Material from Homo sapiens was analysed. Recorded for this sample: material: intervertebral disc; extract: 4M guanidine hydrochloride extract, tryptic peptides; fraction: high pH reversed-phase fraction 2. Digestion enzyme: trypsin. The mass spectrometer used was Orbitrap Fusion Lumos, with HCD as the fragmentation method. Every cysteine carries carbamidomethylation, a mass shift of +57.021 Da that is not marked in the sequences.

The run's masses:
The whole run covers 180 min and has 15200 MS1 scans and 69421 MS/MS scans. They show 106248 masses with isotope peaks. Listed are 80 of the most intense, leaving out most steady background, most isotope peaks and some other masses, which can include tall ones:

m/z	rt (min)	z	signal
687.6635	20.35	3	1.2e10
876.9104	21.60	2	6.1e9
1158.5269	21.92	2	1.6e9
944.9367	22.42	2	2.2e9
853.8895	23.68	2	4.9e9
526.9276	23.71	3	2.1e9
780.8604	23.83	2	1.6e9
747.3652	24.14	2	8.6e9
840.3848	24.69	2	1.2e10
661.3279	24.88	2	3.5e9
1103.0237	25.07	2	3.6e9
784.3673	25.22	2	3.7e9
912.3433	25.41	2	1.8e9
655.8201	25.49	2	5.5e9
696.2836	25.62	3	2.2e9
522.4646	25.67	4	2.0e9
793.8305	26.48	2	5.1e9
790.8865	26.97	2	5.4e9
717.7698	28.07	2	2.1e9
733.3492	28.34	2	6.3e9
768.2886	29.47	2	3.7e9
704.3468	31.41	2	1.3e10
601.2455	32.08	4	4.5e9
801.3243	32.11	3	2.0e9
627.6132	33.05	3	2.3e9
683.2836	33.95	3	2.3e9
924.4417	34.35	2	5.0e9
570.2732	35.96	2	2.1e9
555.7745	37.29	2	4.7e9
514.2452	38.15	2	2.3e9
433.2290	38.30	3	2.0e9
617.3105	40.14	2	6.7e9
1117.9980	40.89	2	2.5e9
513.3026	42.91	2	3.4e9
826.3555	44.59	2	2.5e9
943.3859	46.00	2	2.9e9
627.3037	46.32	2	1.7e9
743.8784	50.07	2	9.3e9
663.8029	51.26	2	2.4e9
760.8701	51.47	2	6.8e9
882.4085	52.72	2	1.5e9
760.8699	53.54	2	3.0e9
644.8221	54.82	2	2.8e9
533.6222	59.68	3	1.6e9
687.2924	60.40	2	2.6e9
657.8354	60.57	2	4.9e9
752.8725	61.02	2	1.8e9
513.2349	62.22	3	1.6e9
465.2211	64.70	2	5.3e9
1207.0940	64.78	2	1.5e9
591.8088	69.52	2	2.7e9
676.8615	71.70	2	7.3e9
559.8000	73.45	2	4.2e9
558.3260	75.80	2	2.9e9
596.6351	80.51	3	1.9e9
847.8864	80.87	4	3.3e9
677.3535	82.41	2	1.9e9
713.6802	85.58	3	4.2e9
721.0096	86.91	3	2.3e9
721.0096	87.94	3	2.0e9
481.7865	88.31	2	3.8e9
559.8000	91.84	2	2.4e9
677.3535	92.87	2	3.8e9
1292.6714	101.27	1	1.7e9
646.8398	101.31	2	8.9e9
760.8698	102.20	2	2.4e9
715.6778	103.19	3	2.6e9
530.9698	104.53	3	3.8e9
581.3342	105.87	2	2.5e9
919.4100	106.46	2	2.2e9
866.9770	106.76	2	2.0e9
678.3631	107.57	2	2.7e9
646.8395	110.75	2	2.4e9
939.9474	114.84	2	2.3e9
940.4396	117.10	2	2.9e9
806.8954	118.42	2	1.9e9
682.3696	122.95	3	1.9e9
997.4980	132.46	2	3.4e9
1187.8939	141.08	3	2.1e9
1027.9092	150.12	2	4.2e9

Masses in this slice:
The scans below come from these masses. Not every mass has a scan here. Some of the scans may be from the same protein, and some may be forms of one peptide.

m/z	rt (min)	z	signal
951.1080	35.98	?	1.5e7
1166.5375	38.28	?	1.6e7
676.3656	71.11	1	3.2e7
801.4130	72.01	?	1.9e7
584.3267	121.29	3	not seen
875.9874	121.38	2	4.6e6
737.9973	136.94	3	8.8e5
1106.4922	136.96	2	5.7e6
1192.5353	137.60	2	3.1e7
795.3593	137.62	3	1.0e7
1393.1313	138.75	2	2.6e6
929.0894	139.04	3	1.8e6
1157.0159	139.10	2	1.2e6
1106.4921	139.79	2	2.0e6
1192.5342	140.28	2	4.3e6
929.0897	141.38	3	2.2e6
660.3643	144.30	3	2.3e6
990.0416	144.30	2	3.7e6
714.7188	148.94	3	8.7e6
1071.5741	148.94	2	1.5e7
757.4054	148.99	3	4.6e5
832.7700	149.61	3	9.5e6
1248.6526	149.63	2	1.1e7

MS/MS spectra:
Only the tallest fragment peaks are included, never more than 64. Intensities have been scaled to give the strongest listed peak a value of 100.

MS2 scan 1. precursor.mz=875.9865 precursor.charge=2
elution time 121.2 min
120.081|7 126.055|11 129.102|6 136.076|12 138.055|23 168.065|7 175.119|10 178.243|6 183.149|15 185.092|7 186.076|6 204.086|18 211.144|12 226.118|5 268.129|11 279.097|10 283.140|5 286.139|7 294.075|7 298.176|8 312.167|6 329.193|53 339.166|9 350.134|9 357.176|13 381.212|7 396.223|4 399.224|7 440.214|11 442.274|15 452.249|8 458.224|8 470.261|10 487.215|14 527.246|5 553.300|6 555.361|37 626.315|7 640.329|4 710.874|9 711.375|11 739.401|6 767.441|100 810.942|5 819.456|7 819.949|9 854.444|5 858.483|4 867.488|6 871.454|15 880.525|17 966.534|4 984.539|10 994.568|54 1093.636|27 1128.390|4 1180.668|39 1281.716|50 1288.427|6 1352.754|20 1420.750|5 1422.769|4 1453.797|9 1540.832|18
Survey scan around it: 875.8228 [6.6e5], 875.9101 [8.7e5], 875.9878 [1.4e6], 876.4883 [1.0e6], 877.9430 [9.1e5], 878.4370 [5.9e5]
Top hit: LPSTATSVNIPDLLPGR - high
Source protein: Fibronectin (FN1, P02751)
Identified fragments: 175.119 y1, 329.193 y3, 442.274 y4, 555.361 y5, 767.441 y7, 880.525 y8, 994.568 y9, 1093.636 y10, 1180.668 y11, 1281.716 y12, 1352.754 y13, 1453.797 y14, 1540.832 y15, 211.144 b2, 298.176 b3, 399.224 b4, 470.261 b5, 871.454 b9, 984.539 b10, 312.167 y3-NH3, 381.212 b4-H2O, 452.249 b5-H2O, 553.300 b6-H2O, 640.329 b7-H2O, 739.401 b8-H2O, 183.149 a2, 185.092 internal PS, 268.129 internal PST-H2O, 286.139 internal PST, 357.176 internal PSTA, 440.214 internal NIPD, 458.224 internal PSTAT

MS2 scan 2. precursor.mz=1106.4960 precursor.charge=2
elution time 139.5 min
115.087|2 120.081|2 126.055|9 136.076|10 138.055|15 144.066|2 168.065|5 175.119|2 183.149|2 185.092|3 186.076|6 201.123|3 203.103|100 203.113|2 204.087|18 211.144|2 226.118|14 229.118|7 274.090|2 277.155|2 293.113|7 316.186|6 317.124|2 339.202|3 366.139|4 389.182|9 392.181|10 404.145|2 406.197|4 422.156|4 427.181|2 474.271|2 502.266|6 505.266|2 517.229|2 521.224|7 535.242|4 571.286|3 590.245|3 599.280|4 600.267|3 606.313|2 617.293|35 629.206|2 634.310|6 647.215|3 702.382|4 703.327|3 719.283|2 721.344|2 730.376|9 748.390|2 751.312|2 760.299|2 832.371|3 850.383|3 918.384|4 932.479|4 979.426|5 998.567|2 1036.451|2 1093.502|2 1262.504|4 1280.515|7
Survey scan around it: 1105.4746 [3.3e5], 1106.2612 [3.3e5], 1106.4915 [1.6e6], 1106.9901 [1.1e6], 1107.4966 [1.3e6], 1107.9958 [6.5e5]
Top hit: VEYELSEEGDEPQYLDLPS - high
Source protein: Fibronectin (FN1, P02751)
Identified fragments: 203.103 y2, 316.186 y3, 932.479 y8, 229.118 b2, 392.181 b3, 521.224 b4, 634.310 b5, 721.344 b6, 850.383 b7, 979.426 b8, 1036.451 b9, 1280.515 b11, 185.092 y2-H2O, 703.327 b6-H2O, 832.371 b7-H2O, 1262.504 b11-H2O, 201.123 a2, 606.313 a5, 183.149 internal LP-CO, 211.144 internal LP, 226.118 internal PQ, 277.155 internal YL, 293.113 internal EY, 389.182 internal PQY, 404.145 internal EYE-H2O, 406.197 internal YEL, 422.156 internal EYE, 502.266 internal PQYL, 505.266 internal YLDL, 535.242 internal EYEL, 617.293 internal PQYLD, 730.376 internal PQYLDL, 136.076 imm Y

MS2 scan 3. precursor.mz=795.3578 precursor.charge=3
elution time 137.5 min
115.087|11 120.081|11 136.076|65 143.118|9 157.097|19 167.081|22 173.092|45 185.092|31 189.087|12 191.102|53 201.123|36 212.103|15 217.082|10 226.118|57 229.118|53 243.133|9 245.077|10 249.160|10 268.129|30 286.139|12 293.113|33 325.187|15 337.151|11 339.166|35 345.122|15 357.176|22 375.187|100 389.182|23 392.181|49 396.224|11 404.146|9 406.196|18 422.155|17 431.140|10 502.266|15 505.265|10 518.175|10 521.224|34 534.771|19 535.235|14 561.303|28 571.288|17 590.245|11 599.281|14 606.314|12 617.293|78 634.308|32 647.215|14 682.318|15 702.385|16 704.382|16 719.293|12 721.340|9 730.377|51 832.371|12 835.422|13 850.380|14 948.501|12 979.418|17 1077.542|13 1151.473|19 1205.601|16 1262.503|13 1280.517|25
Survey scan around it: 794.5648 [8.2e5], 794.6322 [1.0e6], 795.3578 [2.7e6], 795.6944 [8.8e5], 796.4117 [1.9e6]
Against scan 2, this peptide measures about 172.07 Da heavier. Recurring here: that scan's b2, b3, b4, b5, b6, b7, b8 and b11. Moved by the same mass: that scan's y2 to 375.187 (y4 here).
Top hit: VEYELSEEGDEPQYLDLPSTA - high
Source protein: Fibronectin (FN1, P02751)
Identified fragments: 191.102 y2, 375.187 y4, 229.118 b2, 392.181 b3, 521.224 b4, 634.308 b5, 721.340 b6, 850.380 b7, 979.418 b8, 1151.473 b10, 1280.517 b11, 173.092 y2-H2O, 357.176 y4-H2O, 832.371 b7-H2O, 1262.503 b11-H2O, 201.123 a2, 606.314 a5, 157.097 internal PS-CO, 167.081 internal PS-H2O, 185.092 internal PS, 189.087 internal ST, 217.082 internal SE, 226.118 internal PQ, 243.133 internal EL, 245.077 internal DE, 268.129 internal PST-H2O, 286.139 internal PST, 293.113 internal EY, 389.182 internal PQY, 404.146 internal EYE-H2O, 406.196 internal YEL, 422.155 internal EYE, 431.140 internal EEGD, 502.266 internal PQYL, 505.265 internal YLDL, 617.293 internal PQYLD, 730.377 internal PQYLDL, 136.076 imm Y

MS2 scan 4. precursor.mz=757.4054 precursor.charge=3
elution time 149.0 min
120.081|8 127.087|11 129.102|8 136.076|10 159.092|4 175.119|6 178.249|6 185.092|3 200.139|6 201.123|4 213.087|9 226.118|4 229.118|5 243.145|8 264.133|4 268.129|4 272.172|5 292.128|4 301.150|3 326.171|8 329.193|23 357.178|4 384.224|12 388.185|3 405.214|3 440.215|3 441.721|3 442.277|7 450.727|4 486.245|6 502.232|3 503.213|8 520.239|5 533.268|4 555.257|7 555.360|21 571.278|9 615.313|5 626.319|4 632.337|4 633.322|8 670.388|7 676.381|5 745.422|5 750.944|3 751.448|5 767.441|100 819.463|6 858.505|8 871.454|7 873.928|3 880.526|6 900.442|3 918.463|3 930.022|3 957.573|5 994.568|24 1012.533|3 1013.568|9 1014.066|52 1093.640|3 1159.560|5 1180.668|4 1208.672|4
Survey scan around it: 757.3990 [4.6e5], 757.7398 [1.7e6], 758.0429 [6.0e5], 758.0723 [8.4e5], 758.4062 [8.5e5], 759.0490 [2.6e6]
Against scan 1, the neutral mass is about 519.24 Da heavier. The peaks in common include scan 1's y3, y4, y5, y7, y8, y9, y10 and y11. Moved by the same mass: scan 1's b4 to 918.463 (b8 here).
Top hit: QYLDLPSTATSVNIPDLLPGR - high
Source protein: Fibronectin (FN1, P02751)
Identified fragments: 175.119 y1, 329.193 y3, 442.277 y4, 555.360 y5, 670.388 y6, 767.441 y7, 384.224 y7++, 880.526 y8, 994.568 y9, 1093.640 y10, 1180.668 y11, 292.128 b2, 405.214 b3, 520.239 b4, 633.322 b5, 918.463 b8, 388.185 b3-NH3, 502.232 b4-H2O, 503.213 b4-NH3, 615.313 b5-H2O, 900.442 b8-H2O, 1159.560 b11-H2O, 264.133 a2, 185.092 internal PS, 201.123 internal LD-CO, 213.087 internal PD, 229.118 internal LD, 301.150 internal SVN, 326.171 internal DLP, 357.178 internal PSTA, 440.215 internal NIPD, 136.076 imm Y

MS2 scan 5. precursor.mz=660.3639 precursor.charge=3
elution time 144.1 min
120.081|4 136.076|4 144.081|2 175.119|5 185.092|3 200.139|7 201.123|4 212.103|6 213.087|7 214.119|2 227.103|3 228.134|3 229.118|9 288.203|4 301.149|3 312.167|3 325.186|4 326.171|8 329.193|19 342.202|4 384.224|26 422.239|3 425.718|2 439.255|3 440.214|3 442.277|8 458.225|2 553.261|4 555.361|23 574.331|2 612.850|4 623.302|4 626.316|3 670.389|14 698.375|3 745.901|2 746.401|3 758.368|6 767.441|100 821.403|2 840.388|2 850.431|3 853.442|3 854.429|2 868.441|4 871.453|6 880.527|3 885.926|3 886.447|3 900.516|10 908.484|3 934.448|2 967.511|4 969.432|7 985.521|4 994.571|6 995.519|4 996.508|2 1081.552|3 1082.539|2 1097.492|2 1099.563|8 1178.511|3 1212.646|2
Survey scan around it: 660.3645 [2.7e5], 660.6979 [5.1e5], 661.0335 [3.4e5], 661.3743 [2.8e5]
Compared with scan 1, this peptide measures about 228.11 Da heavier. Shared peaks include that scan's y1, y3, y4, y5, y7, y8 and y9. Moved by the same mass: that scan's b2 to 439.255 (b4 here), b5 to 698.375 (b7 here), b9 to 1099.563 (b11 here), b10 to 1212.646 (b12 here).
Top hit: LDLPSTATSVNIPDLLPGR - high
Source protein: Fibronectin (FN1, P02751)
Identified fragments: 175.119 y1, 329.193 y3, 442.277 y4, 555.361 y5, 670.389 y6, 767.441 y7, 384.224 y7++, 880.527 y8, 994.571 y9, 229.118 b2, 342.202 b3, 439.255 b4, 698.375 b7, 886.447 b9, 985.521 b10, 1099.563 b11, 1212.646 b12, 312.167 y3-NH3, 868.441 b9-H2O, 967.511 b10-H2O, 1081.552 b11-H2O, 1082.539 b11-NH3, 201.123 a2, 185.092 internal PS, 200.139 internal NI-CO, 213.087 internal PD, 214.119 internal VN, 228.134 internal NI, 301.149 internal SVN, 325.186 internal NIP, 326.171 internal DLP, 440.214 internal NIPD, 458.225 internal PSTAT

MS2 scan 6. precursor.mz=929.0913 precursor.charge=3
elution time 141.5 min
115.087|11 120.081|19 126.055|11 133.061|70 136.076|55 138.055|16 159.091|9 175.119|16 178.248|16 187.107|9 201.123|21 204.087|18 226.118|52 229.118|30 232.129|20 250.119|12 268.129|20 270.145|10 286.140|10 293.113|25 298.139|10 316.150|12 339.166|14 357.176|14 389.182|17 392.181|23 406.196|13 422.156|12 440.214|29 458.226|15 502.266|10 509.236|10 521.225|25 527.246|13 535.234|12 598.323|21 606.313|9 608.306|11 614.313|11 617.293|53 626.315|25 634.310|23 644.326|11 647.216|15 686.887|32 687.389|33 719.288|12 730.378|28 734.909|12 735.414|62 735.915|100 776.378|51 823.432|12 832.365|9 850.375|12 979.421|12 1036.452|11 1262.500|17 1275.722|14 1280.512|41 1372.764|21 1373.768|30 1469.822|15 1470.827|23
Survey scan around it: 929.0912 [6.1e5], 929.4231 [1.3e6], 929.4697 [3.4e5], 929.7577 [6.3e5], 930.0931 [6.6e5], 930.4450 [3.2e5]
Compared with scan 3, the neutral mass is about 401.20 Da heavier. The peaks in common include that scan's b2, b3, b4, b5, b7, b8 and b11. Shifted by that mass: scan 3's y4 to 776.378 (y8 here).
Top hit: VEYELSEEGDEPQYLDLPSTATSVN - fairly high
Source protein: Fibronectin (FN1, P02751)
Identified fragments: 133.061 y1, 232.129 y2, 776.378 y8, 229.118 b2, 392.181 b3, 521.225 b4, 634.310 b5, 850.375 b7, 979.421 b8, 1036.452 b9, 1280.512 b11, 832.365 b7-H2O, 1262.500 b11-H2O, 201.123 a2, 606.313 a5, 268.129 internal PST-H2O, 286.140 internal PST, 357.176 internal PSTA, 389.182 internal PQY, 406.196 internal YEL, 422.156 internal EYE, 458.226 internal PSTAT, 502.266 internal PQYL, 617.293 internal PQYLD, 730.378 internal PQYLDL, 136.076 imm Y

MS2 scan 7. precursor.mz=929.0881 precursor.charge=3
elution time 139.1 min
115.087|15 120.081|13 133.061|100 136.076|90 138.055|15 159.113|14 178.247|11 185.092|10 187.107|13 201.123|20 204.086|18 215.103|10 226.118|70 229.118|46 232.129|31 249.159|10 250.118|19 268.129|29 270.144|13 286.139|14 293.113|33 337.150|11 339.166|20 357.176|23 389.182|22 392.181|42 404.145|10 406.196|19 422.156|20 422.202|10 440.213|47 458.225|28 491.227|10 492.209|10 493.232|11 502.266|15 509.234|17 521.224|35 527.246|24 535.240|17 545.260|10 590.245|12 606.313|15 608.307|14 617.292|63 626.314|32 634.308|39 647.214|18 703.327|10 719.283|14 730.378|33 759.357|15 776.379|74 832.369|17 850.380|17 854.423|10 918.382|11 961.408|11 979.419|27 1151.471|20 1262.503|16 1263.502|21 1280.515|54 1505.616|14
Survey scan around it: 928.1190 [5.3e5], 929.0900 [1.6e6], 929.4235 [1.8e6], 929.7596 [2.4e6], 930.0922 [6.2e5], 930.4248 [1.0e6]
Same precursor as scan 6, but 2 min earlier. Shared peaks include that scan's b4, b5, b7, b8, b11, y1, y2 and y8.
Top hit: VEYELSEEGDEPQYLDLPSTATSVN - high
Source protein: Fibronectin (FN1, P02751)
Identified fragments: 133.061 y1, 232.129 y2, 776.379 y8, 229.118 b2, 392.181 b3, 521.224 b4, 634.308 b5, 850.380 b7, 979.419 b8, 1151.471 b10, 1280.515 b11, 1505.616 b13, 215.103 y2-NH3, 759.357 y8-NH3, 703.327 b6-H2O, 832.369 b7-H2O, 961.408 b8-H2O, 1262.503 b11-H2O, 201.123 a2, 493.232 a4, 606.313 a5, 159.113 internal SV-CO, 185.092 internal PS, 187.107 internal SV, 226.118 internal PQ, 268.129 internal PST-H2O, 286.139 internal PST, 293.113 internal EY, 357.176 internal PSTA, 389.182 internal PQY, 404.145 internal EYE-H2O, 406.196 internal YEL, 422.156 internal EYE, 458.225 internal PSTAT, 502.266 internal PQYL, 535.240 internal EYEL, 617.292 internal PQYLD, 730.378 internal PQYLDL, 136.076 imm Y, 1263.502 b11-H2O M+1

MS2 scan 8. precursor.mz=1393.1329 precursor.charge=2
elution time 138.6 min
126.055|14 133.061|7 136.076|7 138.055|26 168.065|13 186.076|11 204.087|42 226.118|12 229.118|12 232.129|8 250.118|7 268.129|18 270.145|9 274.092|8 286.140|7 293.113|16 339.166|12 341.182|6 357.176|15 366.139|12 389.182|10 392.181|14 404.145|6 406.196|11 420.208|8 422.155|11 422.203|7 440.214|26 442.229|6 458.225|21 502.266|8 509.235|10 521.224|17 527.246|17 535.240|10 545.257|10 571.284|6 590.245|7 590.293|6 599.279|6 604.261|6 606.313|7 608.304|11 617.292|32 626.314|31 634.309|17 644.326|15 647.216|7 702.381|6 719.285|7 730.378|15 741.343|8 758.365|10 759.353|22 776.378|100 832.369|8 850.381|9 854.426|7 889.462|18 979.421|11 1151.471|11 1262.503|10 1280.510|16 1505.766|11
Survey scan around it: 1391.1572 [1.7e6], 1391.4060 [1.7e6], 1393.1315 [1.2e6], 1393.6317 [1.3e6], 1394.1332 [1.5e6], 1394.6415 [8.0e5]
Same neutral mass as scan 6, in a different charge state, but 3 min earlier. Recurring here: that scan's b4, b5, b7, b8, b11, y1, y2 and y8.
Top hit: VEYELSEEGDEPQYLDLPSTATSVN - high
Source protein: Fibronectin (FN1, P02751)
Identified fragments: 133.061 y1, 232.129 y2, 420.208 y4, 776.378 y8, 889.462 y9, 229.118 b2, 392.181 b3, 521.224 b4, 634.309 b5, 850.381 b7, 979.421 b8, 1151.471 b10, 1280.510 b11, 758.365 y8-H2O, 759.353 y8-NH3, 832.369 b7-H2O, 1262.503 b11-H2O, 606.313 a5, 268.129 internal PST-H2O, 286.140 internal PST, 357.176 internal PSTA, 389.182 internal PQY, 404.145 internal EYE-H2O, 406.196 internal YEL, 422.155 internal EYE, 458.225 internal PSTAT, 502.266 internal PQYL, 535.240 internal EYEL, 545.257 internal PSTATS, 617.292 internal PQYLD, 730.378 internal PQYLDL, 136.076 imm Y

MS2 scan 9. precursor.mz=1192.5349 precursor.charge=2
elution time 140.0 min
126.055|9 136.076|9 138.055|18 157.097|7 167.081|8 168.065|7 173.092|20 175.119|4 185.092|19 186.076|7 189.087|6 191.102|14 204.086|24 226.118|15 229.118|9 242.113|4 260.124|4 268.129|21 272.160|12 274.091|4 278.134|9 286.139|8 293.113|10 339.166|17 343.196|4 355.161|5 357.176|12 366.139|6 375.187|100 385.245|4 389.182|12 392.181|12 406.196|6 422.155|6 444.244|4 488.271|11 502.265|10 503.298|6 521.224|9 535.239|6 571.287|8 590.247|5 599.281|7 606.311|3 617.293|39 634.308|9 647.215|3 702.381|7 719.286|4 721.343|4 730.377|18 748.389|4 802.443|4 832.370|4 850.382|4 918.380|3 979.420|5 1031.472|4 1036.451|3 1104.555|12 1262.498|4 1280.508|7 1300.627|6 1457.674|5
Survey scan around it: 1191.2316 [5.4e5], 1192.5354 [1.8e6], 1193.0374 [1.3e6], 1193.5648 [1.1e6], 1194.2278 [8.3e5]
The same neutral mass as scan 3, at another charge, but 3 min later. Recurring here: scan 3's b4, b5, b6, b7, b8, b11, y2 and y4.
Top hit: VEYELSEEGDEPQYLDLPSTA - high
Source protein: Fibronectin (FN1, P02751)
Identified fragments: 191.102 y2, 278.134 y3, 375.187 y4, 488.271 y5, 1104.555 y10, 229.118 b2, 392.181 b3, 521.224 b4, 634.308 b5, 721.343 b6, 850.382 b7, 979.420 b8, 1036.451 b9, 1280.508 b11, 173.092 y2-H2O, 260.124 y3-H2O, 357.176 y4-H2O, 832.370 b7-H2O, 1262.498 b11-H2O, 606.311 a5, 157.097 internal PS-CO, 167.081 internal PS-H2O, 185.092 internal PS, 189.087 internal ST, 226.118 internal PQ, 268.129 internal PST-H2O, 286.139 internal PST, 293.113 internal EY, 355.161 internal EPQ, 389.182 internal PQY, 406.196 internal YEL, 422.155 internal EYE, 502.265 internal PQYL, 535.239 internal EYEL, 617.293 internal PQYLD, 730.377 internal PQYLDL, 136.076 imm Y

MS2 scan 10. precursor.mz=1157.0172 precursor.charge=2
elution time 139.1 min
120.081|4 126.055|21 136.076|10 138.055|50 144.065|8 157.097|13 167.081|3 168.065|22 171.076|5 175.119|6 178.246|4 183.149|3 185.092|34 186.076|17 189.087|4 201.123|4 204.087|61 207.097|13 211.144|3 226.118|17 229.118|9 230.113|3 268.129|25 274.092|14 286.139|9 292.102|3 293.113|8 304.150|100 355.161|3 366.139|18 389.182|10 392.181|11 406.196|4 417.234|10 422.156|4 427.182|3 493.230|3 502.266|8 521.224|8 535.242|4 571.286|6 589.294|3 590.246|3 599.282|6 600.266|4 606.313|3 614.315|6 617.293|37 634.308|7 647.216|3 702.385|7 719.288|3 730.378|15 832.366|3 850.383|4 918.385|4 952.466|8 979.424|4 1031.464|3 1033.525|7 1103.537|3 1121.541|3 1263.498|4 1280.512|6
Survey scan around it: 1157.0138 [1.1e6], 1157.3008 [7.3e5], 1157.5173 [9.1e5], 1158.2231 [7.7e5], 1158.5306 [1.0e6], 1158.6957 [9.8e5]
Compared with scan 3, the neutral mass is about 71.03 Da lighter. Shared peaks include scan 3's b2, b3, b4, b5, b7, b8 and b11. Shifted by that mass: scan 3's y4 to 304.150 (y3 here).
Top hit: VEYELSEEGDEPQYLDLPST - high
Source protein: Fibronectin (FN1, P02751)
Identified fragments: 207.097 y2, 304.150 y3, 417.234 y4, 1033.525 y9, 229.118 b2, 392.181 b3, 521.224 b4, 634.308 b5, 850.383 b7, 979.424 b8, 1280.512 b11, 189.087 y2-H2O, 286.139 y3-H2O, 832.366 b7-H2O, 201.123 a2, 493.230 a4, 606.313 a5, 355.161 internal EPQ, 389.182 internal PQY, 406.196 internal YEL, 422.156 internal EYE, 502.266 internal PQYL, 535.242 internal EYEL, 617.293 internal PQYLD, 730.378 internal PQYLDL, 136.076 imm Y

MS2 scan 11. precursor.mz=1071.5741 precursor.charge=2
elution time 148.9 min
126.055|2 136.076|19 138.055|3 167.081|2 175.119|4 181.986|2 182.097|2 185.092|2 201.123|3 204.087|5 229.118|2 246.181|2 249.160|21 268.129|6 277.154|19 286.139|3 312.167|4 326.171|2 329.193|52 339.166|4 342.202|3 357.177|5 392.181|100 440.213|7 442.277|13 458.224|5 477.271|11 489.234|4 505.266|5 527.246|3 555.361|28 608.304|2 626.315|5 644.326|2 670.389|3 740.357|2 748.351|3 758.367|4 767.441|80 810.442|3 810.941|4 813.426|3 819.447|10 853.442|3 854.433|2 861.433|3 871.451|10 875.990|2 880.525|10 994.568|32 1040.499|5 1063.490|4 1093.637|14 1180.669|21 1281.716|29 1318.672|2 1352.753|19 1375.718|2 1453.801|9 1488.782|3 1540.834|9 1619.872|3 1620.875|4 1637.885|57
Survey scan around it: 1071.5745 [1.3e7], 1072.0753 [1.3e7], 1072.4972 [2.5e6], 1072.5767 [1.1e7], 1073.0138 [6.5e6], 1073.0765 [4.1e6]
Relative to scan 4, this peptide measures about 128.06 Da lighter. Shared peaks include scan 4's y4, y5, y6, y7, y8, y9, y10 and y11. Shifted by that mass: scan 4's b3 to 277.154 (b2 here), b4 to 392.181 (b3 here), b5 to 505.266 (b4 here).
Top hit: YLDLPSTATSVNIPDLLPGR - high
Source protein: Fibronectin (FN1, P02751)
Identified fragments: 175.119 y1, 329.193 y3, 442.277 y4, 555.361 y5, 670.389 y6, 767.441 y7, 880.525 y8, 994.568 y9, 1093.637 y10, 1180.669 y11, 1281.716 y12, 1352.753 y13, 1453.801 y14, 1540.834 y15, 1637.885 y16, 819.447 y16++, 875.990 y17++, 277.154 b2, 392.181 b3, 505.266 b4, 861.433 b8, 1375.718 b13, 312.167 y3-NH3, 1619.872 y16-H2O, 810.442 y16-H2O++, 810.941 y16-NH3++, 249.160 a2, 477.271 a4, 167.081 internal PS-H2O, 185.092 internal PS, 201.123 internal LD-CO, 229.118 internal LD, 268.129 internal PST-H2O, 286.139 internal PST, 326.171 internal DLP, 342.202 internal LDL, 357.177 internal PSTA, 440.213 internal NIPD, 458.224 internal PSTAT, 136.076 imm Y, 1620.875 y16-H2O M+1

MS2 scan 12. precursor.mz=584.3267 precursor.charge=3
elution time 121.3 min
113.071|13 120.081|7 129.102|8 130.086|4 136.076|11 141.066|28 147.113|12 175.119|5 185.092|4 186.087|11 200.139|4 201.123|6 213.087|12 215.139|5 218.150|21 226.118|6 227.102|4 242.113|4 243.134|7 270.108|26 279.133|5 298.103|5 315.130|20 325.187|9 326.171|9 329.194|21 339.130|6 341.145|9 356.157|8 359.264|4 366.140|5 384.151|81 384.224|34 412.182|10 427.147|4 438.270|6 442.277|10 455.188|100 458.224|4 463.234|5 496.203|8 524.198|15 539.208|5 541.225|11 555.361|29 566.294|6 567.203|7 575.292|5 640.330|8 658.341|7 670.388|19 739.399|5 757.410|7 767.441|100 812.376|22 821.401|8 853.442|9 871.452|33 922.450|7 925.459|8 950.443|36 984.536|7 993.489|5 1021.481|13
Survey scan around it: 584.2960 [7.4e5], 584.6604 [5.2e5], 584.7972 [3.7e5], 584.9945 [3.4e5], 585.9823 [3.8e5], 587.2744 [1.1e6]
The same neutral mass as scan 1, in a different charge state and at about the same time. Recurring here: scan 1's b9, b10, y1, y3, y4, y5 and y7.
Top hit: LPSTATSVNIPDLLPGR - high
Source protein: Fibronectin (FN1, P02751)
Identified fragments: 175.119 y1, 329.194 y3, 442.277 y4, 555.361 y5, 670.388 y6, 767.441 y7, 384.224 y7++, 658.341 b7, 757.410 b8, 871.452 b9, 984.536 b10, 640.330 b7-H2O, 739.399 b8-H2O, 853.442 b9-H2O, 325.187 internal NIP, 326.171 internal IPD, 458.224 internal PSTAT

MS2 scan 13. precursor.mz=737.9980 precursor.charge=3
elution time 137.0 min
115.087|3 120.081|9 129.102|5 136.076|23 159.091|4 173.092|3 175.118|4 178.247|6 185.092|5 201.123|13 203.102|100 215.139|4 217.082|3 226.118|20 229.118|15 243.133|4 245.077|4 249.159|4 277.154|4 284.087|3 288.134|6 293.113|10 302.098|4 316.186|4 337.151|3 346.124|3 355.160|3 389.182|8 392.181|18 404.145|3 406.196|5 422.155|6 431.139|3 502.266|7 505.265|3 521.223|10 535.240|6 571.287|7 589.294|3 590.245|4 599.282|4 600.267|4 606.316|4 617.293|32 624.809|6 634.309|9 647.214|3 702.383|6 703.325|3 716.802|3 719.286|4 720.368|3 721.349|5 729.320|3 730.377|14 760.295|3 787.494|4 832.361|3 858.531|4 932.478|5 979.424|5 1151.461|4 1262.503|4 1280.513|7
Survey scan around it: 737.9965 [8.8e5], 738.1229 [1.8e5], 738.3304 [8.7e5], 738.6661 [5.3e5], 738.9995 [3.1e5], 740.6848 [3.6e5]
The same neutral mass as scan 2, at another charge, but 3 min earlier. The peaks in common include scan 2's b3, b4, b5, b8, b11, y2, y3 and y8.
Top hit: VEYELSEEGDEPQYLDLPS - high
Source protein: Fibronectin (FN1, P02751)
Identified fragments: 203.102 y2, 316.186 y3, 932.478 y8, 229.118 b2, 392.181 b3, 521.223 b4, 634.309 b5, 979.424 b8, 1280.513 b11, 185.092 y2-H2O, 703.325 b6-H2O, 1262.503 b11-H2O, 201.123 a2, 606.316 a5, 215.139 internal EL-CO, 217.082 internal SE, 226.118 internal PQ, 243.133 internal EL, 245.077 internal DE, 249.159 internal YL-CO, 277.154 internal YL, 284.087 internal EGD-H2O, 293.113 internal EY, 302.098 internal EGD, 337.151 internal EPQ-H2O, 346.124 internal SEE, 355.160 internal EPQ, 389.182 internal PQY, 404.145 internal EYE-H2O, 406.196 internal YEL, 422.155 internal EYE, 431.139 internal EEGD, 502.266 internal PQYL, 505.265 internal YLDL, 535.240 internal EYEL, 617.293 internal PQYLD, 730.377 internal PQYLDL, 136.076 imm Y

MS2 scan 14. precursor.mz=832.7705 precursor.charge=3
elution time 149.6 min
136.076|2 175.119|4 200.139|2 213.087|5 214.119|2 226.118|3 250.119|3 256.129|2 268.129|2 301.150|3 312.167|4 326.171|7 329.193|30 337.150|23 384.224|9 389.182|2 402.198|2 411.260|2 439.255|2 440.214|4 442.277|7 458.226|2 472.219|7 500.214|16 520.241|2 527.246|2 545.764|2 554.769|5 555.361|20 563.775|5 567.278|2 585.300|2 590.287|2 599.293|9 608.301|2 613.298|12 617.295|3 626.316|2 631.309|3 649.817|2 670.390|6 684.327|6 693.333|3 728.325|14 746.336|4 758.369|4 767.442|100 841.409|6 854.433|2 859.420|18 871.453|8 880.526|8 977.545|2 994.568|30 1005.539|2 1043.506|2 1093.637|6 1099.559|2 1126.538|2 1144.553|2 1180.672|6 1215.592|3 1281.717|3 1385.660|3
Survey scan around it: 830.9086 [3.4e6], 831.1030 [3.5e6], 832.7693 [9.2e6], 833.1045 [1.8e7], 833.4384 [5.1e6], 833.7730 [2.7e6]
Relative to scan 4, this peptide measures about 226.10 Da heavier. Recurring here: scan 4's y5, y6, y7, y7++, y8, y9, y10 and y11. Shifted by that mass: that scan's b3 to 631.309 (b5 here), b4 to 746.336 (b6 here), b5 to 859.420 (b7 here), b8 to 1144.553 (b10 here).
Top hit: EPQYLDLPSTATSVNIPDLLPGR - high
Source protein: Fibronectin (FN1, P02751)
Identified fragments: 175.119 y1, 329.193 y3, 442.277 y4, 555.361 y5, 670.390 y6, 767.442 y7, 384.224 y7++, 880.526 y8, 994.568 y9, 1093.637 y10, 1180.672 y11, 1281.717 y12, 631.309 b5, 746.336 b6, 859.420 b7, 1043.506 b9, 1144.553 b10, 1215.592 b11, 312.167 y3-NH3, 977.545 y9-NH3, 337.150 b3-H2O, 500.214 b4-H2O, 613.298 b5-H2O, 728.325 b6-H2O, 841.409 b7-H2O, 1126.538 b10-H2O, 1385.660 b13-H2O, 213.087 internal PD, 214.119 internal VN, 226.118 internal PQ, 301.150 internal SVN, 326.171 internal DLP, 389.182 internal PQY, 402.198 internal TSVN, 439.255 internal LDLP, 440.214 internal NIPD, 458.226 internal PSTAT, 520.241 internal QYLD, 617.295 internal PQYLD, 136.076 imm Y

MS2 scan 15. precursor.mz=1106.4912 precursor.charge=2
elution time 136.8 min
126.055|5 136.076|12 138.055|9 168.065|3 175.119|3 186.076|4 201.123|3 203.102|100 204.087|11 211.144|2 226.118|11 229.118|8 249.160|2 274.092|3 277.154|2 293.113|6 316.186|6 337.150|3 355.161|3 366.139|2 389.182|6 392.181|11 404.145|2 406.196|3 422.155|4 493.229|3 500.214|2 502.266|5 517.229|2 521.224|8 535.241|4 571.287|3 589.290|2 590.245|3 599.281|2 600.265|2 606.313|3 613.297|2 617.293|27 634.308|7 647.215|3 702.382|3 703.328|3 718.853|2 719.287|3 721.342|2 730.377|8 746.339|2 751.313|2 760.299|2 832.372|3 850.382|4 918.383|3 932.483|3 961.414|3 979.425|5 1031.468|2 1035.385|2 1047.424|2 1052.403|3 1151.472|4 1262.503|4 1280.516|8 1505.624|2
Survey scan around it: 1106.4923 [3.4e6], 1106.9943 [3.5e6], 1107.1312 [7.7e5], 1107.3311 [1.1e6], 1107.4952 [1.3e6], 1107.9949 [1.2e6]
Same neutral mass as scan 13, in a different charge state and at about the same time. Recurring here: scan 13's b2, b3, b4, b5, b8, b11, y2 and y3.
Top hit: VEYELSEEGDEPQYLDLPS - high
Source protein: Fibronectin (FN1, P02751)
Identified fragments: 203.102 y2, 316.186 y3, 229.118 b2, 392.181 b3, 521.224 b4, 634.308 b5, 721.342 b6, 850.382 b7, 979.425 b8, 1151.472 b10, 1280.516 b11, 1505.624 b13, 703.328 b6-H2O, 832.372 b7-H2O, 961.414 b8-H2O, 1262.503 b11-H2O, 201.123 a2, 493.229 a4, 606.313 a5, 211.144 internal LP, 226.118 internal PQ, 249.160 internal YL-CO, 277.154 internal YL, 293.113 internal EY, 337.150 internal EPQ-H2O, 355.161 internal EPQ, 389.182 internal PQY, 404.145 internal EYE-H2O, 406.196 internal YEL, 422.155 internal EYE, 502.266 internal PQYL, 535.241 internal EYEL, 617.293 internal PQYLD, 730.377 internal PQYLDL, 136.076 imm Y

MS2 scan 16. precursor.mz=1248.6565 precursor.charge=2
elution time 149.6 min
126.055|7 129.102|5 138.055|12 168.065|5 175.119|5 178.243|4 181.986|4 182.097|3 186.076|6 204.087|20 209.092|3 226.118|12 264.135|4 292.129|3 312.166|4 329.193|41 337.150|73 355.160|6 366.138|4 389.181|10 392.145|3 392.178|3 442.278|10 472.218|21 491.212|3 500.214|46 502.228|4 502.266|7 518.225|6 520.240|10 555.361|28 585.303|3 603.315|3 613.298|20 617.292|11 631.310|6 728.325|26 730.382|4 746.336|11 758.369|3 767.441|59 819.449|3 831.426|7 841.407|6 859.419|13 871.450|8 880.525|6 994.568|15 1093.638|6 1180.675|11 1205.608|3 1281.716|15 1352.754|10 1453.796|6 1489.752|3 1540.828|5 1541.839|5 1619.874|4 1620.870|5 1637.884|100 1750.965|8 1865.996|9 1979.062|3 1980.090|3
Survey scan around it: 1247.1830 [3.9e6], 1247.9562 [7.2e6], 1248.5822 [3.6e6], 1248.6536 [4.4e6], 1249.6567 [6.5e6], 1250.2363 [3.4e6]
Same neutral mass as scan 14, at another charge and at about the same time. Shared peaks include scan 14's y4, y5, y7, y8, y9, y10, y11 and y12.
Top hit: EPQYLDLPSTATSVNIPDLLPGR - high
Source protein: Fibronectin (FN1, P02751)
Identified fragments: 175.119 y1, 329.193 y3, 442.278 y4, 555.361 y5, 767.441 y7, 880.525 y8, 994.568 y9, 1093.638 y10, 1180.675 y11, 1281.716 y12, 1352.754 y13, 1453.796 y14, 1540.828 y15, 1637.884 y16, 819.449 y16++, 1750.965 y17, 1865.996 y18, 355.160 b3, 518.225 b4, 631.310 b5, 746.336 b6, 859.419 b7, 312.166 y3-NH3, 1619.874 y16-H2O, 1620.870 y16-NH3, 209.092 b2-H2O, 337.150 b3-H2O, 500.214 b4-H2O, 613.298 b5-H2O, 728.325 b6-H2O, 841.407 b7-H2O, 603.315 a5, 831.426 a7, 226.118 internal PQ, 264.135 internal QY-CO, 292.129 internal QY, 389.181 internal PQY, 392.178 internal YLD, 502.266 internal PQYL, 520.240 internal QYLD, 617.292 internal PQYLD, 1541.839 y15 M+1

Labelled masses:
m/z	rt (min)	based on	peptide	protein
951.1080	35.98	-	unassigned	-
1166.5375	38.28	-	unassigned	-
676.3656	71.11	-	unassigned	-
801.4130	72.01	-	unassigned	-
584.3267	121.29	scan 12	LPSTATSVNIPDLLPGR	FN1
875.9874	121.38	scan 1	LPSTATSVNIPDLLPGR	FN1
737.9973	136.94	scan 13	VEYELSEEGDEPQYLDLPS	FN1
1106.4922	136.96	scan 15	VEYELSEEGDEPQYLDLPS	FN1
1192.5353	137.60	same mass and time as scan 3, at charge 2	VEYELSEEGDEPQYLDLPSTA	FN1
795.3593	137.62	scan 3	VEYELSEEGDEPQYLDLPSTA	FN1
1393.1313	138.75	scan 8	VEYELSEEGDEPQYLDLPSTATSVN	FN1
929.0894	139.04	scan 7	VEYELSEEGDEPQYLDLPSTATSVN	FN1
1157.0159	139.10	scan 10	VEYELSEEGDEPQYLDLPST	FN1
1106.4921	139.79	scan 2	VEYELSEEGDEPQYLDLPS	FN1
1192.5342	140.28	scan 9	VEYELSEEGDEPQYLDLPSTA	FN1
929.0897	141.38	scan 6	VEYELSEEGDEPQYLDLPSTATSVN	FN1
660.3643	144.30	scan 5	LDLPSTATSVNIPDLLPGR	FN1
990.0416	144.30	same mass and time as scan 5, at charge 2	LDLPSTATSVNIPDLLPGR	FN1
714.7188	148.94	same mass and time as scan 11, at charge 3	YLDLPSTATSVNIPDLLPGR	FN1
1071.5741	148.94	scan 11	YLDLPSTATSVNIPDLLPGR	FN1
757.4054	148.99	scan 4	QYLDLPSTATSVNIPDLLPGR	FN1
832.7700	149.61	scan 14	EPQYLDLPSTATSVNIPDLLPGR	FN1
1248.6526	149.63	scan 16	EPQYLDLPSTATSVNIPDLLPGR	FN1

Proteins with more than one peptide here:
- Scans 1, 2, 3, 4, 5, 6, 7, 8, 9, 10, 11, 12, 13, 14, 15 and 16: 9 peptides of Fibronectin (FN1, P02751). These scans cover residues 752-784 of its 2477 residues.